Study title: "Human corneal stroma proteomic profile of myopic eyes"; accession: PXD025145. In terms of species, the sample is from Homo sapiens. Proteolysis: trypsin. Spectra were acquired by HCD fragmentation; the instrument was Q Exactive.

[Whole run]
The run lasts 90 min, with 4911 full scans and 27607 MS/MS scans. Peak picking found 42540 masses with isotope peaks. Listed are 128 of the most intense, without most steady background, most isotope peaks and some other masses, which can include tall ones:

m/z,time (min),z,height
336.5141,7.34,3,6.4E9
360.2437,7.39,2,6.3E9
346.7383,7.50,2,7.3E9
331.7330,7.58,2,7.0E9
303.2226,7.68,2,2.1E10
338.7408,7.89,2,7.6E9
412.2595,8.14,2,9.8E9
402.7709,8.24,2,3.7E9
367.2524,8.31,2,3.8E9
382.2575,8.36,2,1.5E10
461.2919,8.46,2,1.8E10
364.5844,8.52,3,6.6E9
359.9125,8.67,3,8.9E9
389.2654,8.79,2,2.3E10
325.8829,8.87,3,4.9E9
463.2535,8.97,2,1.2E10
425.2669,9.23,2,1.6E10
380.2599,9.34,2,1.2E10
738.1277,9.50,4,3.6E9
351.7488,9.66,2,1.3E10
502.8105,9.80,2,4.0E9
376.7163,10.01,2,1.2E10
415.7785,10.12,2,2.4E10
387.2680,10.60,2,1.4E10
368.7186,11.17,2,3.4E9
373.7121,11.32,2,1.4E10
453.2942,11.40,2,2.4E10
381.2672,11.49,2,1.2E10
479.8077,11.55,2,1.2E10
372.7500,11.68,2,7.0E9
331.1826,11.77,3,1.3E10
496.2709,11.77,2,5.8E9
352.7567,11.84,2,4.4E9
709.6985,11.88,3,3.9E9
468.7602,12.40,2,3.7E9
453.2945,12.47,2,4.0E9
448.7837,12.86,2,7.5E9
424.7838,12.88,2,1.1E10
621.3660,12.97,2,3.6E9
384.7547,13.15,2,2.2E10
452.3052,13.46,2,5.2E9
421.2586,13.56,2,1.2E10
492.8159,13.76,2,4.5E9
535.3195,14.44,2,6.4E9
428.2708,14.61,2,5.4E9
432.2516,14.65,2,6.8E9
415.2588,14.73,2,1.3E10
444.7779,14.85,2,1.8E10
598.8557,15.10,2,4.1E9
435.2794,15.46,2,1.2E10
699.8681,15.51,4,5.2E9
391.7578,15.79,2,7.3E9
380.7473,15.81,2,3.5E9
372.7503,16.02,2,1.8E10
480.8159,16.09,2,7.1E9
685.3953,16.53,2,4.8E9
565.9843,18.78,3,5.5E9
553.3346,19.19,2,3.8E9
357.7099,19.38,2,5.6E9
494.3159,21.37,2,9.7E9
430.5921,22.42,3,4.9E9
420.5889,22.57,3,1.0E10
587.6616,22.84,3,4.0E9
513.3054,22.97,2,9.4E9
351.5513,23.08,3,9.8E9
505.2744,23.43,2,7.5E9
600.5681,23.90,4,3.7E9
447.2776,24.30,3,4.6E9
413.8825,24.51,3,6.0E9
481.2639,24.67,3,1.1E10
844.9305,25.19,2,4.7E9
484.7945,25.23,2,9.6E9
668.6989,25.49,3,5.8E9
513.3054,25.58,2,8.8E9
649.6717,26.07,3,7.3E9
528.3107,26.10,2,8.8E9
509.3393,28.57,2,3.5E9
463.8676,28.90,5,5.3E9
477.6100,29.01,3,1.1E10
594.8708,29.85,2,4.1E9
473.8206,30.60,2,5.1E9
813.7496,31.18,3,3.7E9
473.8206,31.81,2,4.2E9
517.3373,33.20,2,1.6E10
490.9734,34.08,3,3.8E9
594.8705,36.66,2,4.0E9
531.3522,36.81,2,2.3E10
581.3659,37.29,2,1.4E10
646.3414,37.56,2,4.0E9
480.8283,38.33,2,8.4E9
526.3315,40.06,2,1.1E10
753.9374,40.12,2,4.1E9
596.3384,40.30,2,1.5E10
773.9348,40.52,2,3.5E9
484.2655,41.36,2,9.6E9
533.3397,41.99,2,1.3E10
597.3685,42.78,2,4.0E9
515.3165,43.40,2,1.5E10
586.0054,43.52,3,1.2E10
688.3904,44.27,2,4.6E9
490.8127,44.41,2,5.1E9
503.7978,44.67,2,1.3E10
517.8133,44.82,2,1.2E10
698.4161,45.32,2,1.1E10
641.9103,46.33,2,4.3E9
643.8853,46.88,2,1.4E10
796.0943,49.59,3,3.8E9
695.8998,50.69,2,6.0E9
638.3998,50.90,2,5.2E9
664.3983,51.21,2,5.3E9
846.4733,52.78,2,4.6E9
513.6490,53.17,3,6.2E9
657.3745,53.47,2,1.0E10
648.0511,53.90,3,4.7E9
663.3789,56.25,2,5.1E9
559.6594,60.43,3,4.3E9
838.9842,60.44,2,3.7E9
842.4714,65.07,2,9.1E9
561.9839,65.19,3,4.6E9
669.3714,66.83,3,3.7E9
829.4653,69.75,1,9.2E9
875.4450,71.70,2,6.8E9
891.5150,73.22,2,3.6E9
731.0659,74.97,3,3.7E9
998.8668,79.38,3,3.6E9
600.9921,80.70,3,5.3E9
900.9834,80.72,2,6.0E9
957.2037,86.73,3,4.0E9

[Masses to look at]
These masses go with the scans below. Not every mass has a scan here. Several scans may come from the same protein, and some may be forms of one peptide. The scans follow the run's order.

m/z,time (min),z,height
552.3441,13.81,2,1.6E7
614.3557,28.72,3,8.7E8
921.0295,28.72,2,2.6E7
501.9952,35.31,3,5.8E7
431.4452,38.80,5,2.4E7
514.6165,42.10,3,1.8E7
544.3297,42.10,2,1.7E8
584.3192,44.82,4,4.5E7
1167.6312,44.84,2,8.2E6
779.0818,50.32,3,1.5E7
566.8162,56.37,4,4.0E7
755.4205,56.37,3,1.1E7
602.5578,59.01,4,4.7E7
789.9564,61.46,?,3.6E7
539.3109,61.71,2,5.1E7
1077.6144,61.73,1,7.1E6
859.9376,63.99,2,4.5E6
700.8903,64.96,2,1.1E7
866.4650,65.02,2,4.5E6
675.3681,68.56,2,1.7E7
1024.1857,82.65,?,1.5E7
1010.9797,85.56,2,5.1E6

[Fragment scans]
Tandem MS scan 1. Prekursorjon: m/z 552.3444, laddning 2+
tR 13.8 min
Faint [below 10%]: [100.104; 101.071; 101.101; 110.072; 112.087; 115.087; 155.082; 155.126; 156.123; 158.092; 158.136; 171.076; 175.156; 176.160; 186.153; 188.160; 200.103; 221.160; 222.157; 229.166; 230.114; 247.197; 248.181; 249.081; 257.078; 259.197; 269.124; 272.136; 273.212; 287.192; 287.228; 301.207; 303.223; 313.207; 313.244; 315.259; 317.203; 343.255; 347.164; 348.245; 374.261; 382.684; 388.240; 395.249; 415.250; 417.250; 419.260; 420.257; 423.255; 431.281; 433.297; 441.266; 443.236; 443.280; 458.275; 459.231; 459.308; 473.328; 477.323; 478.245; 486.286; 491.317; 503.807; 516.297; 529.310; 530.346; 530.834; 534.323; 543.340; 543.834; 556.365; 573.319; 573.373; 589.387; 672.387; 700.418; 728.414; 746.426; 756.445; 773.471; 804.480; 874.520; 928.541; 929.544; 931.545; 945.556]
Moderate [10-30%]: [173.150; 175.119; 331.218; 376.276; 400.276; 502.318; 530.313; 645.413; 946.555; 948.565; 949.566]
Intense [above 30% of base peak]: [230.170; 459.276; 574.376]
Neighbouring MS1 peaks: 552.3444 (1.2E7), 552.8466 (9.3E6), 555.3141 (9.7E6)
Candidate sequences:
#1 (+229.16)-TGAATPK(+229.16)	0.98
Fragment annotation:
- 200.103: int(GAA)
- 230.170: whole tag
- 303.223: a1
- 331.218: b1
- 376.276: y1
- 388.240: b2
- 431.281: a3
- 441.266: b3-H2O
- 459.276: b3
- 473.328: y2
- 502.318: a4
- 530.313: b4
- 543.340: precursor-H2O^2
- 543.834: precursor-NH3^2
- 556.365: y3-H2O
- 574.376: y3
- 645.413: y4
- 700.418: a6
- 728.414: b6
- 756.445: y6-NH3
- 773.471: y6

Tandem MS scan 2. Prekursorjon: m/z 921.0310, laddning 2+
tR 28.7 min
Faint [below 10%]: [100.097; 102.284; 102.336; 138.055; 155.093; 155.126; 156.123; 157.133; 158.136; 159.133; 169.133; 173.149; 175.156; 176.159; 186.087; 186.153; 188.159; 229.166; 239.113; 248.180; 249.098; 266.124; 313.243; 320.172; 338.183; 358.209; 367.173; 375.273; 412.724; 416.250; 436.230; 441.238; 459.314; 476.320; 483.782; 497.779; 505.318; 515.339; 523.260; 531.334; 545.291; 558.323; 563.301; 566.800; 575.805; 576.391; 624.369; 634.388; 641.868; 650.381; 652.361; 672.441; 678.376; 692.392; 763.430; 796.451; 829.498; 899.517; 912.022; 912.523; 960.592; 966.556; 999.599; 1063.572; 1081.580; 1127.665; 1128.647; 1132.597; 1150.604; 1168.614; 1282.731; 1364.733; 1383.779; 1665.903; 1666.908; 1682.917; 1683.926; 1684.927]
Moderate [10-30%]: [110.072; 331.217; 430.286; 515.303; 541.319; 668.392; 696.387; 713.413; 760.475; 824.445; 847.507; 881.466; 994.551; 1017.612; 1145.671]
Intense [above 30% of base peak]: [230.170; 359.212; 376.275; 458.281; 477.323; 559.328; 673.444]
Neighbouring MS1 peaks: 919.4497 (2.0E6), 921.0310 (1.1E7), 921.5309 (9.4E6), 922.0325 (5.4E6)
Candidate sequences:
#1 (+229.16)-EVTHQGLSSPVTK(+229.16)	0.99
Fragment annotation:
- 110.072: imm H
- 186.087: int(QG)
- 230.170: whole tag
- 239.113: int(TH)
- 266.124: int(HQ)
- 320.172: int(VTH-H2O)
- 331.217: a1
- 338.183: int(VTH)
- 359.212: b1
- 367.173: int(THQ)
- 376.275: y1
- 430.286: a2
- 436.230: int(HQGL)
- 441.238: b6^2
- 458.281: b2
- 459.314: y2-H2O
- 477.323: y2
- 497.779: b7^2
- 531.334: a3
- 541.319: b3-H2O
- 559.328: b3
- 575.805: b9-H2O^2
- 576.391: y3
- 641.868: y10^2
- 668.392: a4
- 673.444: y4
- 678.376: b4-H2O
- 692.392: y11^2
- 696.387: b4
- 760.475: y5
- 796.451: a5
- 824.445: b5
- 829.498: y6-H2O
- 847.507: y6
- 881.466: b6
- 912.022: precursor-H2O^2
- 912.523: precursor-NH3^2
- 960.592: y7
- 966.556: a7
- 994.551: b7
- 999.599: y8-H2O
- 1017.612: y8
- 1063.572: b8-H2O
- 1081.580: b8
- 1127.665: y9-H2O
- 1128.647: y9-NH3
- 1145.671: y9
- 1150.604: b9-H2O
- 1168.614: b9
- 1282.731: y10
- 1364.733: b11
- 1383.779: y11

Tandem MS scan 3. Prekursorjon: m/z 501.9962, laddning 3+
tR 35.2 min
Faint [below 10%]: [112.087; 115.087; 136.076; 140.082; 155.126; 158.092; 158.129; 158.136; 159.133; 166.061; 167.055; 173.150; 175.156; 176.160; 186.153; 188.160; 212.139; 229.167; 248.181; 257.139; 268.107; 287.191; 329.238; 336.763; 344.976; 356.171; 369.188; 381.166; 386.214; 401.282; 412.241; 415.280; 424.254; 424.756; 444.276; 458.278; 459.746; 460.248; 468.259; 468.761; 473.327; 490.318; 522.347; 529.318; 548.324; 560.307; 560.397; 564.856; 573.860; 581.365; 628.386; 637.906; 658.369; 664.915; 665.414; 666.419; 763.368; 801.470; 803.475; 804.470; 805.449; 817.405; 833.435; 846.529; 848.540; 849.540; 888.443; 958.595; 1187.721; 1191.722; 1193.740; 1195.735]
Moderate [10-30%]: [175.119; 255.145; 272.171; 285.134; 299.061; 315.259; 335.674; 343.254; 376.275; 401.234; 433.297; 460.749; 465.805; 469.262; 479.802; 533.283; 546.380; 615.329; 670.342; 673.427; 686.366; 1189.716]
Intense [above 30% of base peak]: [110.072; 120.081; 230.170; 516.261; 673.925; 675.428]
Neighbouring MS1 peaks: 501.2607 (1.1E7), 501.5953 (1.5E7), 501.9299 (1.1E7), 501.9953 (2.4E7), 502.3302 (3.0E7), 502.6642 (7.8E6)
Candidate sequences:
#1 (+229.16)-LK(+229.16)EEIGK(+229.16)	0.98
Fragment annotation:
- 230.170: whole tag
- 315.259: a1
- 343.254: b1
- 376.275: y1
- 415.280: b3^2
- 433.297: y2
- 479.802: b4^2
- 546.380: y3
- 564.856: b6^2
- 581.365: y6^2
- 675.428: y4
- 804.470: y5
- 958.595: b4

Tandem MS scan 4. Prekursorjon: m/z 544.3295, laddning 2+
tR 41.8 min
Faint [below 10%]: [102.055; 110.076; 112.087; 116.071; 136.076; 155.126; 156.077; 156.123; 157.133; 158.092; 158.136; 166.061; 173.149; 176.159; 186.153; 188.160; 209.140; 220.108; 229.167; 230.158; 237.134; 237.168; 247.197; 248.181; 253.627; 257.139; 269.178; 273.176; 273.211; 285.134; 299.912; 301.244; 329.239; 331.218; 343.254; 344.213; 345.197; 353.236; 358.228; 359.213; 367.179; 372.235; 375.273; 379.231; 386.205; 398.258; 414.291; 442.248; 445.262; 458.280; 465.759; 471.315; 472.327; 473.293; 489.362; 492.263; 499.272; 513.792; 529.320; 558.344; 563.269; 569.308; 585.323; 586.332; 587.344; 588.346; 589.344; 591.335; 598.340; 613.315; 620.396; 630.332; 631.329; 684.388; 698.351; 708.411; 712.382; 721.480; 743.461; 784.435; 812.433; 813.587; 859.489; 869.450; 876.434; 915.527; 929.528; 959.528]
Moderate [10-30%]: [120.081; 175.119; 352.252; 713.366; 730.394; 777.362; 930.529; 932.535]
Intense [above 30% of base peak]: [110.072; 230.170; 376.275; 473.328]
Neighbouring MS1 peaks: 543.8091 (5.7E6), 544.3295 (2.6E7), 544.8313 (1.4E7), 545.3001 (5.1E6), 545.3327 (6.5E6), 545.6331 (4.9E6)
Candidate sequences: unidentified

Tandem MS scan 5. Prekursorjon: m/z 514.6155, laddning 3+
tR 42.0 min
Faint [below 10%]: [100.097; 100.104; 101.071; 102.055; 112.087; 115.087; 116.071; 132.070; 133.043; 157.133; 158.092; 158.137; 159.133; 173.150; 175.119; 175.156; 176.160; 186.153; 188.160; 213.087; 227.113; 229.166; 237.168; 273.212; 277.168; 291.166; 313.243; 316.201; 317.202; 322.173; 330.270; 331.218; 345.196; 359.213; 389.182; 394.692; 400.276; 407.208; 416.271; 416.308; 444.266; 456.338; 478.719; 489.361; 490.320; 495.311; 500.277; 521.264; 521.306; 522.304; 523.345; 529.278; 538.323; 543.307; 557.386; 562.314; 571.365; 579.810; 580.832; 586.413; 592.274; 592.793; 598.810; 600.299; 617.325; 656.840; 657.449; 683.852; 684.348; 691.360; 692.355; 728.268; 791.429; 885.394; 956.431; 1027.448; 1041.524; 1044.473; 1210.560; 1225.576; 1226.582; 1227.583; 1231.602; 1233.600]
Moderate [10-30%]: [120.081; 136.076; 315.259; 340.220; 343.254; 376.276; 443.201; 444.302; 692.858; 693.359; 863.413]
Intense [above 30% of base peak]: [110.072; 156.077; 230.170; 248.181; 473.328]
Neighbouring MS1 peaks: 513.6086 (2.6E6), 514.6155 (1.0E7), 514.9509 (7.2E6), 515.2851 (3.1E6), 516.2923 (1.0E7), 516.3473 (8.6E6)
Candidate sequences:
#1 (+229.16)-ITC(+57.02)SGDALPK(+229.16) with a sodium ion in place of a proton (+21.982 Da); the site is not settled	0.90
Fragment annotation:
- 133.043: imm C(cam)
- 230.170: whole tag
- 237.168: y2^2
- 315.259: a1
- 343.254: b1
- 376.276: y1
- 416.308: a2
- 444.302: b2
- 473.328: y2
- 586.413: y3
- 600.299: y9^2
- 657.449: y4
- 691.360: b4
- 885.394: b6
- 956.431: b7

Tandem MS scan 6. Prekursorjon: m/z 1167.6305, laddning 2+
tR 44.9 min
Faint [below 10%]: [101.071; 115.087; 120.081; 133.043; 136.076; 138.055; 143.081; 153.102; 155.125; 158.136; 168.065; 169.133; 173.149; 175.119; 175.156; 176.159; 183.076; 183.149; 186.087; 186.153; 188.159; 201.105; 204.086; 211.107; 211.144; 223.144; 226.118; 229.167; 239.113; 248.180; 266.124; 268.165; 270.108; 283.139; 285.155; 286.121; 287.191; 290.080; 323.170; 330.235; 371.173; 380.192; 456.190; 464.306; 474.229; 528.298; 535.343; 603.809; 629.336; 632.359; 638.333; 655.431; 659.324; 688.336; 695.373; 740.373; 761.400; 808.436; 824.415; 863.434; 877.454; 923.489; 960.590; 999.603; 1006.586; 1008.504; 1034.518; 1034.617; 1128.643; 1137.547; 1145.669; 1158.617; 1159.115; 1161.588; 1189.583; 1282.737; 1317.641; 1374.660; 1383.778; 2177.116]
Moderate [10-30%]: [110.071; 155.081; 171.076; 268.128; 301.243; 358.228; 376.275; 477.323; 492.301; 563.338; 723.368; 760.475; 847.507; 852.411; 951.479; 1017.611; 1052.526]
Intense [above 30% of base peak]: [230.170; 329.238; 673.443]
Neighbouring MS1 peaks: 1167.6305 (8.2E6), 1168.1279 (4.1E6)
Relative to scan 2, this peptide measures about 493.20 Da heavier. Shared peaks include that scan's y4, y5, y6, y7, y8, y9, y10 and y11. Moved by the same mass: scan 2's b1 to 852.411 (b5 here), b2 to 951.479 (b6 here), b3 to 1052.526 (b7 here), b4 to 1189.583 (b8 here), b5 to 1317.641 (b9 here).
Candidate sequences:
#1 (+229.16)-VYAC(+57.02)EVTHQGLSSPVTK(+229.16)	0.99
Fragment annotation:
- 101.071: imm Q
- 110.071: imm H
- 133.043: imm C(cam)
- 136.076: imm Y
- 186.087: int(QG)
- 230.170: whole tag
- 239.113: int(TH)
- 266.124: int(HQ)
- 290.080: int(C(+57.02)E)
- 301.243: a1
- 329.238: b1
- 376.275: y1
- 464.306: a2
- 477.323: y2
- 492.301: b2
- 535.343: a3
- 563.338: b3
- 655.431: y4-H2O
- 659.324: b9^2
- 673.443: y4
- 695.373: a4
- 723.368: b4
- 760.475: y5
- 824.415: a5
- 847.507: y6
- 852.411: b5
- 877.454: y14-H2O^2
- 923.489: a6
- 951.479: b6
- 960.590: y7
- 999.603: y8-H2O
- 1017.611: y8
- 1034.518: b7-H2O
- 1052.526: b7
- 1128.643: y9-NH3
- 1145.669: y9
- 1158.617: precursor-H2O^2
- 1159.115: precursor-NH3^2
- 1161.588: a8
- 1189.583: b8
- 1282.737: y10
- 1317.641: b9
- 1374.660: b10
- 1383.778: y11

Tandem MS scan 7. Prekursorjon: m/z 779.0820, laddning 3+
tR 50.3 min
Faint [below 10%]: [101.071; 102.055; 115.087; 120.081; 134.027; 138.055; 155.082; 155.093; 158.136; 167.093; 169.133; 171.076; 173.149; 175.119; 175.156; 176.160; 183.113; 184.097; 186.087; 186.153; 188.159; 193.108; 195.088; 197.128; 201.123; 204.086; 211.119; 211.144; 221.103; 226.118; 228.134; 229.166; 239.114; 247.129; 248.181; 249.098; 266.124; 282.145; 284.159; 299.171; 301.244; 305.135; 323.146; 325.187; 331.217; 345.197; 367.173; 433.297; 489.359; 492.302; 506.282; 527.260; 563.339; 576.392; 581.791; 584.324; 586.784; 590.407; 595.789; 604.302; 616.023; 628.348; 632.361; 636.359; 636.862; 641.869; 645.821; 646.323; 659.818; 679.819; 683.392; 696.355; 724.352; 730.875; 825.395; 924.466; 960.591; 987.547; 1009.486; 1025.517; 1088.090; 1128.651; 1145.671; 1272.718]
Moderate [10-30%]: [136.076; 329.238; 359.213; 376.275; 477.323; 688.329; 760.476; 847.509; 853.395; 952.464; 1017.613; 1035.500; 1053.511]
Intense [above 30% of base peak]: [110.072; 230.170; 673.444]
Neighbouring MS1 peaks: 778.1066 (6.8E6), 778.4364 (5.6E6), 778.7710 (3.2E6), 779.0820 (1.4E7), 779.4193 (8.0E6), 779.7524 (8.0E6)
Candidate sequences: no peptide assigned

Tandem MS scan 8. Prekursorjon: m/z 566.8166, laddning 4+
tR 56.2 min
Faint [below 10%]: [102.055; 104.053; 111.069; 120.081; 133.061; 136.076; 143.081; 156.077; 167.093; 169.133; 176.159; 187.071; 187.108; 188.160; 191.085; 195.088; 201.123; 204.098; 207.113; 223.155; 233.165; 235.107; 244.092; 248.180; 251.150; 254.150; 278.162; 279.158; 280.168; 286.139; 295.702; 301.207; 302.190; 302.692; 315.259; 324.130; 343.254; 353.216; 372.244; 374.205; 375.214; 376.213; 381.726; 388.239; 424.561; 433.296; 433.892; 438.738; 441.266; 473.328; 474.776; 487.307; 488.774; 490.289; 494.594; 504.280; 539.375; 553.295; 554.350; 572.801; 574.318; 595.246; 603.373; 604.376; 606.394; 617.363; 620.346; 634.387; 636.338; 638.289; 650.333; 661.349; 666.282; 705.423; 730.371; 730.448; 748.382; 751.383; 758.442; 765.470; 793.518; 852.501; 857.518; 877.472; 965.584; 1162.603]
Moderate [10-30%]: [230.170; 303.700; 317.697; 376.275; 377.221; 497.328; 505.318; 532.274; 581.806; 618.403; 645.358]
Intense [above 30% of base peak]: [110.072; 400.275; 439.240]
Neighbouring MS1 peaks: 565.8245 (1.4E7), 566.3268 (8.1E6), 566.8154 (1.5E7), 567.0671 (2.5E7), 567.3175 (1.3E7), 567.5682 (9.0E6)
Candidate sequences:
#1 (+229.16)-LGPHAGDVEGHLSFLEK(+229.16)	0.99
Fragment annotation:
- 102.055: imm E
- 110.072: imm H
- 120.081: imm F
- 167.093: int(GH-CO)
- 187.071: int(EG)
- 195.088: int(GH)
- 201.123: int(LS)
- 207.113: int(SF-CO)
- 223.155: int(HL-CO)
- 230.170: whole tag
- 235.107: int(SF)
- 244.092: int(AGD)
- 251.150: int(HL)
- 286.139: int(VEG)
- 315.259: a1
- 317.697: b4^2
- 324.130: int(EGH)
- 343.254: b1
- 353.216: b5^2
- 376.275: y1
- 381.726: b6^2
- 400.275: b2
- 433.892: b11^3
- 439.240: b7^2
- 487.307: y2-H2O
- 488.774: b8^2
- 497.328: b3
- 505.318: y2
- 553.295: b9^2
- 572.801: b10-H2O^2
- 581.806: b10^2
- 606.394: a4
- 618.403: y3
- 634.387: b4
- 636.338: y9-NH3^2
- 650.333: b11^2
- 705.423: b5
- 765.470: y4
- 852.501: y5
- 877.472: b7
- 965.584: y6
- 1162.603: b10

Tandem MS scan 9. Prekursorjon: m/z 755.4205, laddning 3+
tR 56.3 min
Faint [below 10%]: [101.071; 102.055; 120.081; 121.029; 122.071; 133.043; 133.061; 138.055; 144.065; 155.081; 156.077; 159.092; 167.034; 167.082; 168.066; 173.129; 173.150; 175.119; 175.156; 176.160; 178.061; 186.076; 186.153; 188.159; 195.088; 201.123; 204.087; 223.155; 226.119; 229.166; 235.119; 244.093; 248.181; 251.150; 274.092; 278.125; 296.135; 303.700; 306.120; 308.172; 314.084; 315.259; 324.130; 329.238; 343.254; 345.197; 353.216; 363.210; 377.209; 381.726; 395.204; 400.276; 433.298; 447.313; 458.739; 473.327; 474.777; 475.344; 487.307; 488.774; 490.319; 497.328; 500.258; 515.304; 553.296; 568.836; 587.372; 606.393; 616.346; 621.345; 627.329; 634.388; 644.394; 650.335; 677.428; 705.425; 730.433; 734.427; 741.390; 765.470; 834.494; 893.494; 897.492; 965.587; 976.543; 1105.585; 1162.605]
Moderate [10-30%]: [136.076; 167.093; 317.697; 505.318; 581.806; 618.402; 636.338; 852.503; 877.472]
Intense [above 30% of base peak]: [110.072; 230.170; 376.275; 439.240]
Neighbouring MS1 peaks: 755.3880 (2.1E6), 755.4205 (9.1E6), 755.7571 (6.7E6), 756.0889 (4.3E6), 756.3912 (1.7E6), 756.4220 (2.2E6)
Same neutral mass as scan 8, at another charge and at about the same time. The peaks in common include scan 8's b10^2, b11^2, y1, y2, y3, y4, y5 and y6.
Candidate sequences:
#1 (+229.16)-LGPHAGDVEGHLSFLEK(+229.16)	0.99
Fragment annotation:
- 102.055: imm E
- 110.072: imm H
- 120.081: imm F
- 155.081: int(GP)
- 167.093: int(GH-CO)
- 173.129: int(LS-CO)
- 195.088: int(GH)
- 201.123: int(LS)
- 223.155: int(HL-CO)
- 230.170: whole tag
- 235.119: int(PH)
- 244.093: int(AGD)
- 251.150: int(HL)
- 306.120: int(EGH-H2O)
- 308.172: int(GHL)
- 315.259: a1
- 317.697: b4^2
- 324.130: int(EGH)
- 343.254: b1
- 353.216: b5^2
- 376.275: y1
- 381.726: b6^2
- 395.204: int(GHLS)
- 400.276: b2
- 439.240: b7^2
- 487.307: y2-H2O
- 488.774: b8^2
- 497.328: b3
- 505.318: y2
- 553.296: b9^2
- 581.806: b10^2
- 606.393: a4
- 618.402: y3
- 634.388: b4
- 650.335: b11^2
- 677.428: a5
- 705.425: b5
- 741.390: b13-H2O^2
- 765.470: y4
- 834.494: y5-H2O
- 852.503: y5
- 877.472: b7
- 965.587: y6
- 976.543: b8
- 1105.585: b9
- 1162.605: b10

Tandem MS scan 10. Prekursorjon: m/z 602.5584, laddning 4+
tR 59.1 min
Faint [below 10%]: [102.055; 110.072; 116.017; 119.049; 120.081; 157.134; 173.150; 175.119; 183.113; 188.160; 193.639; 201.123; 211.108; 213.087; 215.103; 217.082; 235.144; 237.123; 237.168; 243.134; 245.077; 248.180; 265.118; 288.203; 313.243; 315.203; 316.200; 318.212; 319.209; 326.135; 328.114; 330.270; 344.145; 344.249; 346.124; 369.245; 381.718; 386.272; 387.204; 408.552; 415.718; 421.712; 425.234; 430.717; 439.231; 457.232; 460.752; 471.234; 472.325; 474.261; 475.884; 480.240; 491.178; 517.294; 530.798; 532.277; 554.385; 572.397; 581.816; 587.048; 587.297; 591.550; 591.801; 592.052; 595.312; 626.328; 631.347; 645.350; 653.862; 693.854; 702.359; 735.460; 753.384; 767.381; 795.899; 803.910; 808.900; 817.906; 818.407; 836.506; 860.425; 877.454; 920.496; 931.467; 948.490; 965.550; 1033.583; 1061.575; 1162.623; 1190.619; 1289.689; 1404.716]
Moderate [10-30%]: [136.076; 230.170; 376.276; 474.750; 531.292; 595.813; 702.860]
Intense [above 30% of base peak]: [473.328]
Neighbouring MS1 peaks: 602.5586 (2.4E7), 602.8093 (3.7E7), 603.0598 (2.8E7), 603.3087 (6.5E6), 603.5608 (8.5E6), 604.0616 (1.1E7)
Candidate sequences: unassigned

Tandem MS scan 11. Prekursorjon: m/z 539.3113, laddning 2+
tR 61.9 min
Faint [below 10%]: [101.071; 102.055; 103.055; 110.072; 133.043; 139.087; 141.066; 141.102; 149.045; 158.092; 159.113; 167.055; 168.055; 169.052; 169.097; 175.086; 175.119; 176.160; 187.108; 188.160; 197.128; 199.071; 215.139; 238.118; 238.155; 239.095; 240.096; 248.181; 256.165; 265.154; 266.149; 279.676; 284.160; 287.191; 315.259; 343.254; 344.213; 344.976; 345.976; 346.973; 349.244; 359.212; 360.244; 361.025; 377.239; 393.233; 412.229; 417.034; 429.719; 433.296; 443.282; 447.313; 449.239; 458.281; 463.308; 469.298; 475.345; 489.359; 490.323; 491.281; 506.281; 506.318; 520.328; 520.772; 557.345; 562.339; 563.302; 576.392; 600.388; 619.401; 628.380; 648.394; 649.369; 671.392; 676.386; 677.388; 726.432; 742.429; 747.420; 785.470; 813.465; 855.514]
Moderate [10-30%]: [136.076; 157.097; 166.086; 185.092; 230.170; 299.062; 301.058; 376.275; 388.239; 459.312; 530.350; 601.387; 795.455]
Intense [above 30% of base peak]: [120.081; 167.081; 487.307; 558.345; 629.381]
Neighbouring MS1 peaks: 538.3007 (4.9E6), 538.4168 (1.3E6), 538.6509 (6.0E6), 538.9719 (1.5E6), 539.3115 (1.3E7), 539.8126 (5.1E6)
Candidate sequences:
#1 (+229.16)-GTVAAPSVF	0.99
Fragment annotation:
- 120.081: imm F
- 141.102: int(AP-CO)
- 157.097: int(PS-CO)
- 159.113: int(SV-CO)
- 166.086: y1
- 167.081: int(PS-H2O)
- 169.097: int(AP)
- 185.092: int(PS)
- 187.108: int(SV)
- 230.170: whole tag
- 265.154: y2
- 266.149: int(PSV-H2O)
- 284.160: int(PSV)
- 287.191: b1
- 360.244: a2
- 388.239: b2
- 449.239: y4
- 459.312: a3
- 469.298: b3-H2O
- 487.307: b3
- 530.350: a4
- 558.345: b4
- 601.387: a5
- 629.381: b5
- 726.432: b6
- 785.470: a7
- 795.455: b7-H2O
- 813.465: b7

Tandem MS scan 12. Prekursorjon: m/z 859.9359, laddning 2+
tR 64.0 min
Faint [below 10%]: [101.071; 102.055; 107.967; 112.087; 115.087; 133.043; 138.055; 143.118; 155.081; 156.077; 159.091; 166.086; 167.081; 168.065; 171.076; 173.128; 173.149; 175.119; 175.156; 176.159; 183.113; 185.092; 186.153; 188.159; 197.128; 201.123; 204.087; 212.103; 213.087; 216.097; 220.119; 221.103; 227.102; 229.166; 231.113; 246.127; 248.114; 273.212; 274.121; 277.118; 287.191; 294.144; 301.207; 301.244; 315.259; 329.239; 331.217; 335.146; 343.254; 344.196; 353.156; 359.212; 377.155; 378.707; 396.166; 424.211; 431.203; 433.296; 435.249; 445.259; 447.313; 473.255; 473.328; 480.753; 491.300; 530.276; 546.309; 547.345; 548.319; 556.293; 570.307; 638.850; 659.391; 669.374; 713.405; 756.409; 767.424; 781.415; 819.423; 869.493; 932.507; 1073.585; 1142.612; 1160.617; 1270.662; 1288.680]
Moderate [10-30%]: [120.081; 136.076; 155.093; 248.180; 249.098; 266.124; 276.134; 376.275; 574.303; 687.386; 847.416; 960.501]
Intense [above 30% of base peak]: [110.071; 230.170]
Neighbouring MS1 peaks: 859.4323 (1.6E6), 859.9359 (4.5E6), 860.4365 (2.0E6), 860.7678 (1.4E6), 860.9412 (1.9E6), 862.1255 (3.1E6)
Candidate sequences:
#1 (+229.16)-ENTIC(+57.02)LLSQHQF	0.99
Fragment annotation:
- 101.071: imm Q
- 102.055: imm E
- 110.071: imm H
- 120.081: imm F
- 133.043: imm C(cam)
- 166.086: y1
- 230.170: whole tag
- 276.134: y2-H2O
- 277.118: y2-NH3
- 294.144: y2
- 331.217: a1
- 335.146: int(SQH-H2O)
- 353.156: int(SQH)
- 359.212: b1
- 431.203: y3
- 445.259: a2
- 473.255: b2
- 546.309: a3
- 556.293: b3-H2O
- 574.303: b3
- 659.391: a4
- 669.374: b4-H2O
- 687.386: b4
- 819.423: a5
- 847.416: b5
- 932.507: a6
- 960.501: b6
- 1073.585: b7
- 1142.612: b8-H2O
- 1160.617: b8
- 1270.662: b9-H2O
- 1288.680: b9

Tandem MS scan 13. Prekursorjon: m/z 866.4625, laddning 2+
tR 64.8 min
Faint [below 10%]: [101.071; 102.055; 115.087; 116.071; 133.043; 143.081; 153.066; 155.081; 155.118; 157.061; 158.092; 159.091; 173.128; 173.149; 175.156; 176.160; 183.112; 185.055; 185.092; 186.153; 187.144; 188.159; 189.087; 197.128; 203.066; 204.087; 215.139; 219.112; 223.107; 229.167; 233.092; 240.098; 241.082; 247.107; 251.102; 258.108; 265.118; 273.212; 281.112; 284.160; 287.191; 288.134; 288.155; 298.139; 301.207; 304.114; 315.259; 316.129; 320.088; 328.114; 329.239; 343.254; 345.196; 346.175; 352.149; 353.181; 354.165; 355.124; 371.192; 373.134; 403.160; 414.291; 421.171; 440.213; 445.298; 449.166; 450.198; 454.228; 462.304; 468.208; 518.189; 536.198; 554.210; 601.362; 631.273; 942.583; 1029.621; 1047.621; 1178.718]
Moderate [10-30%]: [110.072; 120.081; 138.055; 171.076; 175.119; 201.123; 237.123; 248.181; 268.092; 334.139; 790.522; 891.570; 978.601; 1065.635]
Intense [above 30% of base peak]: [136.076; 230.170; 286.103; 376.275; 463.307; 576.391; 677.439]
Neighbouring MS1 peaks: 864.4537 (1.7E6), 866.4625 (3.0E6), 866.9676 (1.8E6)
Candidate sequences:
#1 DSTYSLSSTLTLSK(+229.16)	0.99
Fragment annotation:
- 136.076: imm Y
- 171.076: int(ST-H2O)
- 173.128: int(SL-CO)
- 183.112: int(SL-H2O)
- 185.055: b2-H2O
- 187.144: int(TL-CO)
- 189.087: int(ST)
- 197.128: int(TL-H2O)
- 201.123: int(SL)
- 203.066: b2
- 215.139: int(TL)
- 223.107: int(YS-CO)
- 230.170: whole tag
- 233.092: int(YS-H2O)
- 237.123: int(TY-CO)
- 247.107: int(TY-H2O)
- 251.102: int(YS)
- 265.118: int(TY)
- 286.103: b3-H2O
- 288.155: int(SLS)
- 304.114: b3
- 334.139: int(STY-H2O)
- 352.149: int(STY)
- 376.275: y1
- 445.298: y2-H2O
- 449.166: b4-H2O
- 463.307: y2
- 536.198: b5-H2O
- 554.210: b5
- 576.391: y3
- 677.439: y4
- 790.522: y5
- 891.570: y6
- 978.601: y7
- 1047.621: y8-H2O
- 1065.635: y8
- 1178.718: y9

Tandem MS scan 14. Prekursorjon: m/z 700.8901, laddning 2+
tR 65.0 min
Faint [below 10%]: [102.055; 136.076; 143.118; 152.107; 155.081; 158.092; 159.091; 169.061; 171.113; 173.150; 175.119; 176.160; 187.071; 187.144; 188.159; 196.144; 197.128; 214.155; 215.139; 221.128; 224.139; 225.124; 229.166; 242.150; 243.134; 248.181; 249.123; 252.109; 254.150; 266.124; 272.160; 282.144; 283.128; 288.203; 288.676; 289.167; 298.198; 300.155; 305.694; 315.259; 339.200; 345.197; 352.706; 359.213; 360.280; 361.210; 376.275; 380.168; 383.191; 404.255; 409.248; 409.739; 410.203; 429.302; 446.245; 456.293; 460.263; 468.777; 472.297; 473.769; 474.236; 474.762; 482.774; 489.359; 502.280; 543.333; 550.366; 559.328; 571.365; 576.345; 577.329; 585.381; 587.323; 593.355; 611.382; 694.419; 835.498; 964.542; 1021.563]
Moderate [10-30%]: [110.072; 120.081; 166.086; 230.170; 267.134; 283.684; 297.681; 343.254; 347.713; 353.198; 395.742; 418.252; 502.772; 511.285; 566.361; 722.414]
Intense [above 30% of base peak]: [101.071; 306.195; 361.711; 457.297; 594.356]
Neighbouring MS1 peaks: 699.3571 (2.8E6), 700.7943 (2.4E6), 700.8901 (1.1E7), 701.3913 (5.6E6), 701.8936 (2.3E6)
Candidate sequences:
#1 (+229.16)-LNHQLEGLTF	0.99
Fragment annotation:
- 101.071: imm Q
- 102.055: imm E
- 110.072: imm H
- 120.081: imm F
- 166.086: y1
- 230.170: whole tag
- 249.123: y2-H2O
- 254.150: int(GLT-H2O)
- 267.134: y2
- 272.160: int(GLT)
- 282.144: int(LEG-H2O)
- 300.155: int(LEG)
- 315.259: a1
- 343.254: b1
- 380.168: int(NHQ)
- 409.248: b5-H2O^2
- 409.739: b5-NH3^2
- 418.252: b5^2
- 429.302: a2
- 457.297: b2
- 473.769: b6-H2O^2
- 482.774: b6^2
- 502.280: b7-H2O^2
- 502.772: b7-NH3^2
- 511.285: b7^2
- 566.361: a3
- 576.345: b3-H2O
- 577.329: b3-NH3
- 594.356: b3
- 694.419: a4
- 722.414: b4
- 835.498: b5
- 964.542: b6
- 1021.563: b7

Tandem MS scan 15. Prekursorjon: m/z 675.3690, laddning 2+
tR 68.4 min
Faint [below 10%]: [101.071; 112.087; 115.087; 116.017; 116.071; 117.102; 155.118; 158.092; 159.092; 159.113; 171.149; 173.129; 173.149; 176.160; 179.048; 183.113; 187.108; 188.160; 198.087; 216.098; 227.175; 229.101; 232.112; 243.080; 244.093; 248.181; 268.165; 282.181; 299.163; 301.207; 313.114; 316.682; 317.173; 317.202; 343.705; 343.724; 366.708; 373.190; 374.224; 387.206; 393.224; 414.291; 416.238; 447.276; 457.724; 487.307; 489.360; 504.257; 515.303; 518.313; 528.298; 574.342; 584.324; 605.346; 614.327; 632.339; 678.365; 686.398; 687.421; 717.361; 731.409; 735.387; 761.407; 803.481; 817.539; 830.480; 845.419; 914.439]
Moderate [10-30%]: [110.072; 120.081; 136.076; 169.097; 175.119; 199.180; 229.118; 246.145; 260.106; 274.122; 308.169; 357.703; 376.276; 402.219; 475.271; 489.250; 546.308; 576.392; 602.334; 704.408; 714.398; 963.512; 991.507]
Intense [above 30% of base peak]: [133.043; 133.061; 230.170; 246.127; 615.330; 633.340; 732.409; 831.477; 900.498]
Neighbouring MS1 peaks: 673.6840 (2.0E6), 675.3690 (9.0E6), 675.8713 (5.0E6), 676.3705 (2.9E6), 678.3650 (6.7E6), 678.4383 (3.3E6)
Candidate sequences:
#1 (+229.16)-SGTASVVC(+57.02)LLN	0.99
Fragment annotation:
- 133.043: imm C(cam)
- 133.061: y1
- 229.118: y2-NH3
- 230.170: whole tag
- 246.145: y2
- 317.202: b1
- 373.190: int(VC(+57.02)L)
- 374.224: b2
- 387.206: int(C(+57.02)LL)
- 447.276: a3
- 475.271: b3
- 518.313: a4
- 528.298: b4-H2O
- 546.308: b4
- 605.346: a5
- 615.330: b5-H2O
- 633.340: b5
- 714.398: b6-H2O
- 732.409: b6
- 803.481: a7
- 831.477: b7
- 963.512: a8
- 991.507: b8

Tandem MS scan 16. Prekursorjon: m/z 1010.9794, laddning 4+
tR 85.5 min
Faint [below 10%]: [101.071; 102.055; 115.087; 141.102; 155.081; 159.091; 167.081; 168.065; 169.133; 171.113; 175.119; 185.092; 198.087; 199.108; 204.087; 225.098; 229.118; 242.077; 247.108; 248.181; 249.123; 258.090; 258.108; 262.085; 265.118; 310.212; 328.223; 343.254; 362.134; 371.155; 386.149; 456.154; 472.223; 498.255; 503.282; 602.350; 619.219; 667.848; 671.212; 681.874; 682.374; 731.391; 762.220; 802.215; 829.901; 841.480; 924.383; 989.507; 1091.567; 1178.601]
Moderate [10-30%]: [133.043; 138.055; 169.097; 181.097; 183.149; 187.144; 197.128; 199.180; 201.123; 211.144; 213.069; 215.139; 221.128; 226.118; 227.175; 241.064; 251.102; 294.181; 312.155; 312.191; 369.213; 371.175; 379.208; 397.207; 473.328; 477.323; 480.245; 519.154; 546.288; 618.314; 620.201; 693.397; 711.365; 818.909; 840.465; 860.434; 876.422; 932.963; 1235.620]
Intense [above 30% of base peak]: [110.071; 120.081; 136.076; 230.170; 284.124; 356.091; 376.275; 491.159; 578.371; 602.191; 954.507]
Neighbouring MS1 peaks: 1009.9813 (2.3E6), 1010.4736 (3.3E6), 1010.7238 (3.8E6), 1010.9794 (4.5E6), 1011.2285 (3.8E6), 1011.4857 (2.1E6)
Candidate sequences:
#1 (+229.16)-SWVEEPC(+57.02)ESIN(+0.98)EPQC(+57.02)PAGFETPPTLLFSLDGFR via the M+1 peak	0.40
#2 (+229.16)-SWVEEPC(+57.02)ESINEPQ(+0.98)C(+57.02)PAGFETPPTLLFSLDGFR via the M+1 peak	0.10
Fragment annotation, taking the likeliest candidate:
- 101.071: imm Q
- 102.055: imm E
- 120.081: imm F
- 133.043: imm C(cam)
- 159.091: imm W
- 175.119: y1
- 230.170: whole tag
- 379.208: y3
- 503.282: b2
- 602.350: b3
- 681.874: y12^2
- 682.374: y12^2+i
- 731.391: b4
- 860.434: b5
- 954.507: y8

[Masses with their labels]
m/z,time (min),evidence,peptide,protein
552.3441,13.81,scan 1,(+229.16)-TGAATPK(+229.16),H1-4
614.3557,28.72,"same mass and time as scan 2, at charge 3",(+229.16)-EVTHQGLSSPVTK(+229.16),Immunoglobulin kappa light chain (P0DOX7) (or a close relative)
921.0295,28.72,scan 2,(+229.16)-EVTHQGLSSPVTK(+229.16),Immunoglobulin kappa light chain (P0DOX7) (or a close relative)
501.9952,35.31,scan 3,(+229.16)-LK(+229.16)EEIGK(+229.16),APOA4 (or a close relative)
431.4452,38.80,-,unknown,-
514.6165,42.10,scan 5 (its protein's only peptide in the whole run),"(+229.16)-ITC(+57.02)SGDALPK(+229.16), carrying a sodium ion in place of a proton (+21.982 Da) at an undetermined site",IGLV3-10 (or a close relative) (rests on one peptide)
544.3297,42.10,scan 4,unknown,-
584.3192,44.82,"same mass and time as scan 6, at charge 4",(+229.16)-VYAC(+57.02)EVTHQGLSSPVTK(+229.16),Immunoglobulin kappa light chain (P0DOX7) (or a close relative)
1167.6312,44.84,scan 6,(+229.16)-VYAC(+57.02)EVTHQGLSSPVTK(+229.16),Immunoglobulin kappa light chain (P0DOX7) (or a close relative)
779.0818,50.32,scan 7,unknown,-
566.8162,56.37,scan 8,(+229.16)-LGPHAGDVEGHLSFLEK(+229.16),APOA4
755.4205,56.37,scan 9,(+229.16)-LGPHAGDVEGHLSFLEK(+229.16),APOA4
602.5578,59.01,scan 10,unknown,-
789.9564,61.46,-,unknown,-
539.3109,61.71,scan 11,(+229.16)-GTVAAPSVF,Immunoglobulin kappa light chain (P0DOX7)
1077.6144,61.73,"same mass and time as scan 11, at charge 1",(+229.16)-GTVAAPSVF,Immunoglobulin kappa light chain (P0DOX7)
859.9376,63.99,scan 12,(+229.16)-ENTIC(+57.02)LLSQHQF,ENPP1
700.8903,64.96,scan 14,(+229.16)-LNHQLEGLTF,APOA4
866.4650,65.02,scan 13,DSTYSLSSTLTLSK(+229.16),Immunoglobulin kappa light chain (P0DOX7) (or a close relative)
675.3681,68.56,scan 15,(+229.16)-SGTASVVC(+57.02)LLN,Immunoglobulin kappa light chain (P0DOX7) (or a close relative)
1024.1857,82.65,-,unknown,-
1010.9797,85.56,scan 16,(+229.16)-SWVEEPC(+57.02)ESIN(+0.98)EPQC(+57.02)PAGFETPPTLLFSLDGFR via the M+1 peak (only a guess),"ENPP1, if the peptide is right"

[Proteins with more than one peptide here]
- Scans 2, 6, 11, 13 and 15: 5 peptides of Immunoglobulin kappa light chain (P0DOX7). These scans cover residues 108-116, 127-137, 170-183 and 191-207 of its 214 residues. 4 of the peptides could also come from a close relative.
- Scans 3, 8, 9 and 14: 3 peptides of Apolipoprotein A-IV (APOA4, P06727). These scans cover residues 98-104, 234-243 and 329-345 of its 396 residues. 1 of the peptides could also come from a close relative.